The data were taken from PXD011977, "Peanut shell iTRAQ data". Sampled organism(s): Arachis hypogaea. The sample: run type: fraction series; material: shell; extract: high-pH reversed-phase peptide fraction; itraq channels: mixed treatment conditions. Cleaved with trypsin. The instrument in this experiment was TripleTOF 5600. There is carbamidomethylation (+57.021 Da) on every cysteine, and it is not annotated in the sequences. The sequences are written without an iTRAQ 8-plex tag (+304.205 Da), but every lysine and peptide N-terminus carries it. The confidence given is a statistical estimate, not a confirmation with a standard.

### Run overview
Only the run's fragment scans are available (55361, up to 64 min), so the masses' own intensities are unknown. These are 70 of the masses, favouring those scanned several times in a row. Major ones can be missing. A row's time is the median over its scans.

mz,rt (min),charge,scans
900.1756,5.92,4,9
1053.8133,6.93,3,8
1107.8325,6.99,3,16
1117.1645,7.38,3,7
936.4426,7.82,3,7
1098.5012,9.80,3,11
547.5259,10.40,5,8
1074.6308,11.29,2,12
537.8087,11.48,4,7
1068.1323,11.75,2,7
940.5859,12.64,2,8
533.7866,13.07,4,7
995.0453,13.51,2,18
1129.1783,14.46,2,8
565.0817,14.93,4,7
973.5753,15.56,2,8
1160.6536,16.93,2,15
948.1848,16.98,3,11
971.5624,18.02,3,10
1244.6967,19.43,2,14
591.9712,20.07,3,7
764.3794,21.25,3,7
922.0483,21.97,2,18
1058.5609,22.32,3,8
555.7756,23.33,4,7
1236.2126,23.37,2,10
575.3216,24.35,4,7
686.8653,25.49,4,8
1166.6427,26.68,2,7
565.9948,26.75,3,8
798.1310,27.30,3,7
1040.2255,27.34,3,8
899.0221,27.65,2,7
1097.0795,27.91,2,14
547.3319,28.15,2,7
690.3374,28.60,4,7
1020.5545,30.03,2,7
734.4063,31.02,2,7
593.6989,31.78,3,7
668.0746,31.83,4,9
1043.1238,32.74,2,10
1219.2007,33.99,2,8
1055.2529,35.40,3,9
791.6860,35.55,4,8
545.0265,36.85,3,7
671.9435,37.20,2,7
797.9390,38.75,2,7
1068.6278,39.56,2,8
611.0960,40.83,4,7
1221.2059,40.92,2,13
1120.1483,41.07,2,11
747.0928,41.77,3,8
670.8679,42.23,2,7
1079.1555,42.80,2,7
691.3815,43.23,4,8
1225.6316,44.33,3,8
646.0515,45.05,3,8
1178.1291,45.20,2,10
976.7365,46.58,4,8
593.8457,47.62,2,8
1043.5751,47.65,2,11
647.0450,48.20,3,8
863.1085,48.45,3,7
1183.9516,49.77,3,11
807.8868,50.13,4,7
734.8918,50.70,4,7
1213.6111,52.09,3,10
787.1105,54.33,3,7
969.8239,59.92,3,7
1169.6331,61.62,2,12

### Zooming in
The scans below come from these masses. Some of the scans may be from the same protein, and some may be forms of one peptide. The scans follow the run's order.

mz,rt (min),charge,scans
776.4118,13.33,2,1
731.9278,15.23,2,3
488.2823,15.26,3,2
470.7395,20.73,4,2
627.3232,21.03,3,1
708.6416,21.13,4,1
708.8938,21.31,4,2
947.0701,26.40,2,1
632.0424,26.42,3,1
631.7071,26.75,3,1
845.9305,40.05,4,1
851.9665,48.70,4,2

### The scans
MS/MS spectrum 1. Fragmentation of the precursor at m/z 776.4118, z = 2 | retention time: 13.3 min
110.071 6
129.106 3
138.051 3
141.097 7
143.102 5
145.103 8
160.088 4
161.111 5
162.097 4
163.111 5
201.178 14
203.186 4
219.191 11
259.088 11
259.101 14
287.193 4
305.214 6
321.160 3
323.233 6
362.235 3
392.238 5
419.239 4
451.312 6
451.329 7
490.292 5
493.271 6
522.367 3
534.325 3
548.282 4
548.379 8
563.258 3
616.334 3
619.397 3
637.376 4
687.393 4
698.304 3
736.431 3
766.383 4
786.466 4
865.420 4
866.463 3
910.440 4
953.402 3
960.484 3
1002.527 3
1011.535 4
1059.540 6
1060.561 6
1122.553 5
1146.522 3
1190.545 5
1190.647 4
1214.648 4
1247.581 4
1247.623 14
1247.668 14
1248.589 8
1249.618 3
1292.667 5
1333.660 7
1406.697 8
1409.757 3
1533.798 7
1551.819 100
Interpreted peaks:
| m/z | ion |
|---|---|
| 1551.819 | precursor |
| 305.214 | whole tag |
| 493.271 | b(2) |
| 1059.540 | y(9) |
| 110.071 | immonium H |
| 687.393 | y(5) |
| 766.383 | b(5) |
| 419.239 | y(3)-H2O |
| 786.466 | y(6) |
| 1214.648 | b(9) |
| 1002.527 | y(8) |
| 321.160 | y(2)-NH3 |
| 362.235 | b(1) |
Peptide call: GMGSEVHLVYR
Confidence in the match: fairly high
Could also be: -

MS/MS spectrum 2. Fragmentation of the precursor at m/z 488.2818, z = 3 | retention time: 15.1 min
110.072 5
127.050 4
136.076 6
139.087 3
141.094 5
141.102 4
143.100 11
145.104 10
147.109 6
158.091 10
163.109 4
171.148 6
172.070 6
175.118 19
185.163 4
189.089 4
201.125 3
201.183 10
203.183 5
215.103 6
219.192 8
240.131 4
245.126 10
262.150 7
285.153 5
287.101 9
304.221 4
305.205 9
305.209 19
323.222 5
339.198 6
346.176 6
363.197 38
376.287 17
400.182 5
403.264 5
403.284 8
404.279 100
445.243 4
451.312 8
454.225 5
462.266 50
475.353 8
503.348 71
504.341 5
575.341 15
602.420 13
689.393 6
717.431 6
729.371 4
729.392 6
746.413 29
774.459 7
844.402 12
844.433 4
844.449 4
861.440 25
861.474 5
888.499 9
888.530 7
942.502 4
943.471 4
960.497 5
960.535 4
Interpreted peaks:
| m/z | ion |
|---|---|
| 404.279 | b(1) |
| 503.348 | b(2) |
| 462.266 | y(4) |
| 363.197 | y(3) |
| 746.413 | y(7) |
| 861.440 | y(8) |
| 305.209 | whole tag |
| 175.118 | y(1) |
| 376.287 | a(1) |
| 602.420 | b(3) |
| 245.126 | y(2)-NH3 |
| 158.091 | y(1)-NH3 |
| 888.499 | b(6) |
| 475.353 | a(2) |
| 774.459 | b(5) |
| 262.150 | y(2) |
| 215.103 | int VD |
| 346.176 | y(3)-NH3 |
| 689.393 | y(6) |
| 172.070 | int GN |
| 729.392 | y(7)-NH3 |
| 400.182 | int DGNL |
| 960.497 | y(9) |
| 285.153 | int GNL |
| 943.471 | y(9)-NH3 |
| 445.243 | y(4)-NH3 |
| 942.502 | y(9)-H2O |
Peptide call: VVVDGNLVTSR
Confidence in the match: high
Could also be: -

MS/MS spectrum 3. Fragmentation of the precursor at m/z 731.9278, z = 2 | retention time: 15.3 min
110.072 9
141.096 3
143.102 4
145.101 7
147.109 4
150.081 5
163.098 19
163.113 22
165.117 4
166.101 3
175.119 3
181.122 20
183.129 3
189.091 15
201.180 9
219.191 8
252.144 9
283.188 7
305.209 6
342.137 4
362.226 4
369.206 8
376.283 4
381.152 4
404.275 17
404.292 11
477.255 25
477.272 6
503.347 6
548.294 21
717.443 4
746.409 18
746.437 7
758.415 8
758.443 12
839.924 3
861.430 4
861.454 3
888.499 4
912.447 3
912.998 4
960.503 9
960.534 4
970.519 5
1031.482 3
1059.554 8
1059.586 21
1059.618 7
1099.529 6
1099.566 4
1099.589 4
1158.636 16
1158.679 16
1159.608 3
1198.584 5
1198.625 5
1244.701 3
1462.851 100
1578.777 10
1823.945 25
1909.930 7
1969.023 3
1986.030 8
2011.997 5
Same neutral mass as scan 2, at another charge and at about the same time. Shared peaks include that scan's b(1), b(2), b(6), y(1), y(7), y(8) and y(9).
Interpreted peaks:
| m/z | ion |
|---|---|
| 1462.851 | precursor |
| 1059.586 | y(10) |
| 746.409 | y(7) |
| 404.275 | b(1) |
| 960.503 | y(9) |
| 305.209 | whole tag |
| 503.347 | b(2) |
| 717.443 | b(4) |
| 376.283 | a(1) |
| 888.499 | b(6) |
| 175.119 | y(1) |
| 861.454 | y(8) |
Peptide call: VVVDGNLVTSR
Confidence in the match: fairly high
Could also be: -

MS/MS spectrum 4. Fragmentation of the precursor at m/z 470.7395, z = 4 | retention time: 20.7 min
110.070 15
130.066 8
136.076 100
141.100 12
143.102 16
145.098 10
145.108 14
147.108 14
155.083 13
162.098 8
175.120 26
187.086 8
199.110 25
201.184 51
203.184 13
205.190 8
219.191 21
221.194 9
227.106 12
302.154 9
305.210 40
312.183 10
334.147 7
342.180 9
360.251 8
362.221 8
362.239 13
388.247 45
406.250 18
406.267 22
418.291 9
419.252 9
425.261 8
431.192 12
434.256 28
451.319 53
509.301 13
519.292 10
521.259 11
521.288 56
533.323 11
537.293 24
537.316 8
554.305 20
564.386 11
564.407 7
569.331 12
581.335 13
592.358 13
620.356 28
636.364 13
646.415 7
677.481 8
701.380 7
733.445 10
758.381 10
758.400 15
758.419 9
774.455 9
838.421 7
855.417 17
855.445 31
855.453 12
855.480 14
Interpreted peaks:
| m/z | ion |
|---|---|
| 136.076 | immonium Y |
| 855.445 | y(7) |
| 175.120 | y(1) |
| 537.293 | b(2) |
| 406.267 | b(1) |
| 554.305 | y(4) |
| 110.070 | immonium H |
| 758.400 | y(6) |
| 636.364 | b(3) |
| 509.301 | a(2) |
| 431.192 | int EPGF |
| 519.292 | b(2)-H2O |
| 312.183 | y(2) |
| 342.180 | y(5)-H2O++ |
| 302.154 | int PGF |
| 425.261 | y(3) |
| 701.380 | y(5) |
| 838.421 | y(7)-NH3 |
Peptide call: TMVYPEPGFELHR
Confidence in the match: high
Could also be: -

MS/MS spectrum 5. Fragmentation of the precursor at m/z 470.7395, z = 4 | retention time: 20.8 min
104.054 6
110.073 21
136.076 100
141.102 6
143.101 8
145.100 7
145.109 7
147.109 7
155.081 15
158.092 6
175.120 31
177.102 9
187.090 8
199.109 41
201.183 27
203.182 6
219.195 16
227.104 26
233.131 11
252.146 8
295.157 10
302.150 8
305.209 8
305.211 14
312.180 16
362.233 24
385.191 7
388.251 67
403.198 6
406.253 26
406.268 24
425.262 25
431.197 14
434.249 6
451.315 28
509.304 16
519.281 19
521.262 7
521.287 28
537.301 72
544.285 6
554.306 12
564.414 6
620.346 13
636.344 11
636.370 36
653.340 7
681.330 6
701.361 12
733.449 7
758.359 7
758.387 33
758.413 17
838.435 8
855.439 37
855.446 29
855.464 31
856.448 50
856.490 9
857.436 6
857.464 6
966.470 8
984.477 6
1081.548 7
Same precursor as scan 4 and at about the same time. Recurring here: scan 4's b(2), b(3), y(1), y(2), y(3), y(4), y(6) and y(7).
Interpreted peaks:
| m/z | ion |
|---|---|
| 136.076 | immonium Y |
| 537.301 | b(2) |
| 199.109 | int PE-CO |
| 636.370 | b(3) |
| 758.387 | y(6) |
| 175.120 | y(1) |
| 855.446 | y(7) |
| 227.104 | int PE |
| 425.262 | y(3) |
| 406.268 | b(1) |
| 110.073 | immonium H |
| 519.281 | b(2)-H2O |
| 312.180 | y(2) |
| 509.304 | a(2) |
| 155.081 | int PG |
| 305.211 | whole tag |
| 701.361 | y(5) |
| 554.306 | y(4) |
| 295.157 | y(2)-NH3 |
| 302.150 | int PGF |
| 838.435 | y(7)-NH3 |
| 966.470 | y(8)-H2O |
| 1081.548 | y(9) |
| 158.092 | y(1)-NH3 |
| 104.054 | immonium M |
| 984.477 | y(8) |
Peptide call: TMVYPEPGFELHR
Confidence in the match: high
Could also be: -

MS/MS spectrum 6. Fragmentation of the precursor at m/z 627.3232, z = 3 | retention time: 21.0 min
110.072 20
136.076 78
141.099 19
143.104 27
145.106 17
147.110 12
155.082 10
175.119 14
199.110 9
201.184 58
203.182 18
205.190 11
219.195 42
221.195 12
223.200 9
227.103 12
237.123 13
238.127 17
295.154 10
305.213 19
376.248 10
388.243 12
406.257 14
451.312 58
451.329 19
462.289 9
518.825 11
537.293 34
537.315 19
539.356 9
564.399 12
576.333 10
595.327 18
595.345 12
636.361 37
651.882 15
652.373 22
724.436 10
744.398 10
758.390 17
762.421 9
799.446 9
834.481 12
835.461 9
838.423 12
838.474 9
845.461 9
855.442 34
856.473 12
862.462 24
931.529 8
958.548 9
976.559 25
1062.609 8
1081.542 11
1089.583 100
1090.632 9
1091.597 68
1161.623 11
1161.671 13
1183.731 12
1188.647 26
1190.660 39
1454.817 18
The same neutral mass as scan 4, in a different charge state and at about the same time. The peaks in common include scan 4's b(1), b(2), b(3), y(1), y(6) and y(7).
Interpreted peaks:
| m/z | ion |
|---|---|
| 136.076 | immonium Y |
| 636.361 | b(3) |
| 537.293 | b(2) |
| 855.442 | y(7) |
| 110.072 | immonium H |
| 305.213 | whole tag |
| 758.390 | y(6) |
| 175.119 | y(1) |
| 406.257 | b(1) |
| 838.423 | y(7)-NH3 |
| 1081.542 | y(9) |
| 295.154 | y(2)-NH3 |
| 799.446 | b(4) |
Peptide call: TMVYPEPGFELHR
Confidence in the match: high
Could also be: -

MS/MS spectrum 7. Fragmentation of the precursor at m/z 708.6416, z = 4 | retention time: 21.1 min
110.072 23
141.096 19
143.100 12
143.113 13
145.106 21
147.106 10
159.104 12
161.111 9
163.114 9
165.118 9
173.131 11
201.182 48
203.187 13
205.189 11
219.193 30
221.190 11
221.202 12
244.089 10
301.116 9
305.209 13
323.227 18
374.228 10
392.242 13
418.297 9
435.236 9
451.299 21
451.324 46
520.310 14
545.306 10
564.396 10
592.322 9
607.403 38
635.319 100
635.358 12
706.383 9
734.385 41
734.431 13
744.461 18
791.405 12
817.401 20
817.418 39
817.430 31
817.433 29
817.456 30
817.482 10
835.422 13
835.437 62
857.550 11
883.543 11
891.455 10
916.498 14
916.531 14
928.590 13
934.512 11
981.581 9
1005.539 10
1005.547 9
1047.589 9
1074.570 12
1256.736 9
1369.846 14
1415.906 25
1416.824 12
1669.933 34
Interpreted peaks:
| m/z | ion |
|---|---|
| 635.319 | b(4) |
| 835.437 | b(6) |
| 451.324 | y(1) |
| 734.385 | b(5) |
| 607.403 | y(3) |
| 817.433 | b(6)-H2O |
| 110.072 | immonium H |
| 744.461 | y(4) |
| 1369.846 | y(10) |
| 916.498 | b(7)-H2O |
| 520.310 | b(3) |
| 928.590 | y(6) |
| 305.209 | whole tag |
| 392.242 | b(1) |
| 1074.570 | b(9)-H2O |
| 857.550 | y(5) |
| 934.512 | b(7) |
| 1005.547 | b(8) |
| 1256.736 | y(9) |
Peptide call: SGADVTVASAGNQLTVQALHGVK
Confidence in the match: high
Could also be: -

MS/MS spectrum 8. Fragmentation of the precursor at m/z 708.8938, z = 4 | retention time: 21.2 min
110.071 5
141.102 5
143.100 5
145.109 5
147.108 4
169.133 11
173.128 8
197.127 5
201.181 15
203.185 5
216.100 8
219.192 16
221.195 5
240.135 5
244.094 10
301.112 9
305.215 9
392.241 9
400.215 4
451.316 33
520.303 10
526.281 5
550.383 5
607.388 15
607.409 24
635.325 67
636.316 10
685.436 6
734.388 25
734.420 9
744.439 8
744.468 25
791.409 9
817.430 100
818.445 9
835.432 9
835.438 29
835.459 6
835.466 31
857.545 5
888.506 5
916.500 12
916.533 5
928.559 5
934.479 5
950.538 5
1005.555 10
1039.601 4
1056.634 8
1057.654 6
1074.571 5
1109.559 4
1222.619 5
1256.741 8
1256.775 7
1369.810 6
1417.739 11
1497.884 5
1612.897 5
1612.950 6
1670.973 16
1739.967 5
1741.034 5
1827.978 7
Against scan 7, this peptide measures about 1.01 Da heavier. The peaks in common include scan 7's b(4), b(5), b(6), b(8), y(1), y(3), y(4) and y(5).
Interpreted peaks:
| m/z | ion |
|---|---|
| 817.430 | b(6)-H2O |
| 635.325 | b(4) |
| 451.316 | y(1) |
| 835.466 | y(13)++ |
| 835.438 | b(6) |
| 744.468 | y(4) |
| 734.388 | b(5) |
| 607.409 | y(3) |
| 916.500 | b(7)-H2O |
| 520.303 | b(3) |
| 1005.555 | b(8) |
| 392.241 | b(1) |
| 301.112 | int GN[Deamidated]Q |
| 1056.634 | y(7) |
| 1256.775 | y(9) |
| 1827.978 | y(15) |
| 685.436 | y(10)++ |
| 1612.950 | y(12) |
| 110.071 | immonium H |
| 550.383 | y(2) |
| 1497.884 | y(11) |
| 857.545 | y(5) |
| 1074.571 | b(9)-H2O |
| 1039.601 | y(7)-NH3 |
| 400.215 | int TVQA |
Peptide call: SGADVTVASAGN[Deamidated]QLTVQALHGVK
Confidence in the match: low
Could also be: SGADVTVASAGNQLTVQALHGVK as its M+1 isotope - very low; SGADVTVASAGNQ[Deamidated]LTVQALHGVK - very low

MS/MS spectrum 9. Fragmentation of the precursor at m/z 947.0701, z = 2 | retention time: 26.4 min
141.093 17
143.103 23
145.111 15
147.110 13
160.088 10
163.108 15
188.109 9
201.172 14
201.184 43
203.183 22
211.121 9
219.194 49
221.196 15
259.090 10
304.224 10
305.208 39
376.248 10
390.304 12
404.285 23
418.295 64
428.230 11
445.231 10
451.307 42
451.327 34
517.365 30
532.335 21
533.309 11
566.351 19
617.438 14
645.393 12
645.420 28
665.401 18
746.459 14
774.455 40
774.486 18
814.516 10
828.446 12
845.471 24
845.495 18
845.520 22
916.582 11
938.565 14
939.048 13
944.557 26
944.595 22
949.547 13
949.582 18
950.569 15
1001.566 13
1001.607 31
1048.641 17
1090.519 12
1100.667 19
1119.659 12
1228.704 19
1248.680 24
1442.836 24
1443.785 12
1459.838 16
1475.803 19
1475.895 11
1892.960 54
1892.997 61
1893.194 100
Interpreted peaks:
| m/z | ion |
|---|---|
| 418.295 | b(1) |
| 774.455 | b(4) |
| 305.208 | whole tag |
| 451.327 | y(1) |
| 1001.607 | b(7) |
| 645.420 | b(3) |
| 944.557 | b(6) |
| 1442.836 | b(11) |
| 1248.680 | y(9) |
| 532.335 | b(2) |
| 1100.667 | b(8) |
| 1475.803 | y(11) |
| 1228.704 | b(9) |
| 566.351 | y(2) |
| 845.495 | b(5) |
| 665.401 | y(3) |
| 1048.641 | y(7) |
| 938.565 | precursor-NH3++ |
| 617.438 | a(3) |
| 949.547 | y(6) |
| 390.304 | a(1) |
| 1119.659 | y(8) |
Peptide call: LNLEAVGVQVDK
Confidence in the match: high
Could also be: -

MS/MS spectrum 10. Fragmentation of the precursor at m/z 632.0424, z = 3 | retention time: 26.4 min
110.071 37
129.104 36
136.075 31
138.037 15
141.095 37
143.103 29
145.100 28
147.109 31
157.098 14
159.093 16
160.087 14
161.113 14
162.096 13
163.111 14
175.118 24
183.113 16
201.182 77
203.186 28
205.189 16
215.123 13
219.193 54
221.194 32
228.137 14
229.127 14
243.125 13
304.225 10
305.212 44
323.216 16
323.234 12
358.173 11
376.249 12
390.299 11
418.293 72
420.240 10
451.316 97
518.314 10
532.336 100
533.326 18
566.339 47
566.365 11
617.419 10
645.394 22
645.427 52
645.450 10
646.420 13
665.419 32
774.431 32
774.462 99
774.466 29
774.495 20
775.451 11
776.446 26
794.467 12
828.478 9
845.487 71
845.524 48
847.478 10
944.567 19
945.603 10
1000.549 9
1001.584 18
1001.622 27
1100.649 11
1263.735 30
Interpreted peaks:
| m/z | ion |
|---|---|
| 532.336 | b(2) |
| 451.316 | y(1) |
| 418.293 | b(1) |
| 845.487 | b(5) |
| 645.427 | b(3) |
| 566.339 | y(2) |
| 305.212 | whole tag |
| 665.419 | y(3) |
| 774.466 | b(4) |
| 776.446 | y(4)-NH3 |
| 944.567 | b(6) |
| 1001.584 | b(7) |
| 775.451 | y(4)-H2O |
| 1100.649 | b(8) |
| 390.299 | a(1) |
| 617.419 | a(3) |
| 828.478 | b(5)-NH3 |
Peptide call: LNLEAVGVQVDK as its M+1 isotope
Confidence in the match: high
Could also be: -

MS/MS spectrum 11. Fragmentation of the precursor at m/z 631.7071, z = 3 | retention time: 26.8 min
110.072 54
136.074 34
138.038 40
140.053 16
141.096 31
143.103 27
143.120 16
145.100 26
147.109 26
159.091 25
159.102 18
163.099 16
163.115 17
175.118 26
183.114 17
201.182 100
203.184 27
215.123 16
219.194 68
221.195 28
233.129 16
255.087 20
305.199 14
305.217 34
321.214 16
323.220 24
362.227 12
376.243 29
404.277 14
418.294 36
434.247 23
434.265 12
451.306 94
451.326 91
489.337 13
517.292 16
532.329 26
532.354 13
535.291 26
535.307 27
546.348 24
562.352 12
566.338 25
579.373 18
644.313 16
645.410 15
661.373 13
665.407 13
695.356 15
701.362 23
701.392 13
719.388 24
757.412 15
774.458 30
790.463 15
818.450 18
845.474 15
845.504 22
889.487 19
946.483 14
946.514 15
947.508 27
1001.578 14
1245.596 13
Same neutral mass as scan 9, in a different charge state and at about the same time. The peaks in common include that scan's b(1), b(2), b(3), b(4), b(5), y(1), y(2) and y(3).
Interpreted peaks:
| m/z | ion |
|---|---|
| 451.326 | y(1) |
| 418.294 | b(1) |
| 774.458 | b(4) |
| 532.329 | b(2) |
| 566.338 | y(2) |
| 845.504 | b(5) |
| 645.410 | b(3) |
| 1001.578 | b(7) |
| 665.407 | y(3) |
Peptide call: LNLEAVGVQVDK
Confidence in the match: fairly high
Could also be: -

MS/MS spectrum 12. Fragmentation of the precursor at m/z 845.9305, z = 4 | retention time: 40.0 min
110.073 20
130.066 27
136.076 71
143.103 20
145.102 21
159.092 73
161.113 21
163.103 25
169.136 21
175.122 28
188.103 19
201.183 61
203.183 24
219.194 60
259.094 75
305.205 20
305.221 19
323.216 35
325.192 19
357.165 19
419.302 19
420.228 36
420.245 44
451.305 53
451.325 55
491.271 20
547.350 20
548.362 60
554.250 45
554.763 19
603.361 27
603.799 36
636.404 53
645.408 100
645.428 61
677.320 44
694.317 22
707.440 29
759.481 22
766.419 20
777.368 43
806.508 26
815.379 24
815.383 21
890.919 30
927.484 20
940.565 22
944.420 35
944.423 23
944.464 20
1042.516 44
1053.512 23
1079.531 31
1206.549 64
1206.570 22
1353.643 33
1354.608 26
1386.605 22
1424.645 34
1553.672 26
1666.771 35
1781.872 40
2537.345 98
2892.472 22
Interpreted peaks:
| m/z | ion |
|---|---|
| 159.092 | immonium W |
| 136.076 | immonium Y |
| 645.428 | y(3) |
| 548.362 | y(2) |
| 451.325 | y(1) |
| 554.250 | b(7)++ |
| 677.320 | b(9)++ |
| 777.368 | b(11)++ |
| 603.799 | b(8)++ |
| 323.216 | y(3)++ |
| 1666.771 | b(12) |
| 1353.643 | b(9) |
| 890.919 | b(13)++ |
| 944.423 | b(6) |
| 759.481 | y(4) |
| 1206.570 | b(8) |
| 815.383 | b(5) |
| 110.073 | immonium H |
Peptide call: SNHGDEYVFAELNPVQWTTENPPK
Confidence in the match: high
Could also be: -

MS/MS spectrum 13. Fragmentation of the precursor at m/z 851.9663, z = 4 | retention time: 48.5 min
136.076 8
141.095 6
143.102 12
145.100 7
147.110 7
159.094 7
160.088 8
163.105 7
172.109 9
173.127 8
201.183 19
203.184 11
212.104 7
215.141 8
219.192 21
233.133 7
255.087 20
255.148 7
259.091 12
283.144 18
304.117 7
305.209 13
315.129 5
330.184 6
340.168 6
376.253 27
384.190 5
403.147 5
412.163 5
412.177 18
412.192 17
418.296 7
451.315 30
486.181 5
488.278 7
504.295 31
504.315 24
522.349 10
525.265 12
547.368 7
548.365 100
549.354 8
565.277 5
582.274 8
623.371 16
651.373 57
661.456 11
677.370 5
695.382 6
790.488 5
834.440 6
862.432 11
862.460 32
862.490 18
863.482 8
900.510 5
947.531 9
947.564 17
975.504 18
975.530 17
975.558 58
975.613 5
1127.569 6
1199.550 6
Interpreted peaks:
| m/z | ion |
|---|---|
| 548.365 | y(2) |
| 975.558 | b(6) |
| 651.373 | b(3) |
| 862.460 | b(5) |
| 451.315 | y(1) |
| 376.253 | b(1) |
| 504.315 | b(2) |
| 623.371 | a(3) |
| 305.209 | whole tag |
| 259.091 | int EE |
| 525.265 | int PGQEL |
| 661.456 | y(3) |
| 212.104 | int PN |
| 315.129 | int GQE |
| 790.488 | y(4) |
| 403.147 | int SDEA |
Peptide call: AQFPNIPGQELGITSDEALSLEEIPK
Confidence in the match: fairly high
Could also be: -

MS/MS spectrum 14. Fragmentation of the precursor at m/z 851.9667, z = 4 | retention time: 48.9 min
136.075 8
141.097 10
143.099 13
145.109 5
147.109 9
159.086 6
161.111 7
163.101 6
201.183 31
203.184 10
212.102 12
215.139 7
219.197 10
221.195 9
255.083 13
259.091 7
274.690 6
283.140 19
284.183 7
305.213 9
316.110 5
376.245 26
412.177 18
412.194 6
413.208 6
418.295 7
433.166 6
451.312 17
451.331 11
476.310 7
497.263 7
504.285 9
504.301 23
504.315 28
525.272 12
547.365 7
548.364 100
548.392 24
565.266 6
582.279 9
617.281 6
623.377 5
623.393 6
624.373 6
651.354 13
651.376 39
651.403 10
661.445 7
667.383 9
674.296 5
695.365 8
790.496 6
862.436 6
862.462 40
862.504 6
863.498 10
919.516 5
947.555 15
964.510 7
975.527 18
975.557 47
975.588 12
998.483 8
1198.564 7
The same precursor as scan 13 and at about the same time. Recurring here: scan 13's b(2), b(3), b(5), b(6), y(1), y(2), y(3) and y(4).
Interpreted peaks:
| m/z | ion |
|---|---|
| 548.364 | y(2) |
| 975.557 | b(6) |
| 862.462 | b(5) |
| 651.376 | b(3) |
| 504.315 | b(2) |
| 376.245 | b(1) |
| 283.140 | int PGQ |
| 412.177 | int PGQE |
| 451.312 | y(1) |
| 947.555 | a(6) |
| 661.445 | y(3) |
| 476.310 | a(2) |
| 790.496 | y(4) |
| 274.690 | y(2)++ |
| 316.110 | int DEA |
| 919.516 | y(5) |
| 623.377 | a(3) |
Peptide call: AQFPNIPGQELGITSDEALSLEEIPK
Confidence in the match: fairly high
Could also be: -

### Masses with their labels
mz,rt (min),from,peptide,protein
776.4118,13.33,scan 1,GMGSEVHLVYR,Glutathione reductase (A0A444XR59)
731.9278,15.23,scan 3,VVVDGNLVTSR,DJ-1/PfpI domain-containing protein (A0A444Y3Z7)
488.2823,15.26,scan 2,VVVDGNLVTSR,DJ-1/PfpI domain-containing protein (A0A444Y3Z7)
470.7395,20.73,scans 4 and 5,TMVYPEPGFELHR,Delta(24)-sterol reductase (A0A445A7Z2)
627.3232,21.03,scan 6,TMVYPEPGFELHR,Delta(24)-sterol reductase (A0A445A7Z2)
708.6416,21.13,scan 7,SGADVTVASAGNQLTVQALHGVK,DJ-1/PfpI domain-containing protein (A0A444Y3Z7)
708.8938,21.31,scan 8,SGADVTVASAGN[Deamidated]QLTVQALHGVK (modification uncertain),DJ-1/PfpI domain-containing protein (A0A444Y3Z7)
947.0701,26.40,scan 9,LNLEAVGVQVDK,Glutathione reductase (A0A444XR59)
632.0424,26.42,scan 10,LNLEAVGVQVDK as its M+1 isotope,Glutathione reductase (A0A444XR59)
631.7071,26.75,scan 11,LNLEAVGVQVDK,Glutathione reductase (A0A444XR59)
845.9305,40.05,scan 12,SNHGDEYVFAELNPVQWTTENPPK,DJ-1/PfpI domain-containing protein (A0A444Y3Z7)
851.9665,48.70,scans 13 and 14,AQFPNIPGQELGITSDEALSLEEIPK,Glutathione reductase (A0A444XR59)

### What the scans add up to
- Scans 1, 9, 10, 11, 13 and 14: 3 peptides of Glutathione reductase (Ahy_B09g098364, A0A444XR59). These scans cover residues 177-202, 222-232 and 303-314 of its 497 residues.
- Scans 2, 3, 7, 8 and 12: 3 peptides of DJ-1/PfpI domain-containing protein (Ahy_B08g092399, A0A444Y3Z7). These scans cover residues 69-91, 227-250 and 387-397 of its 431 residues.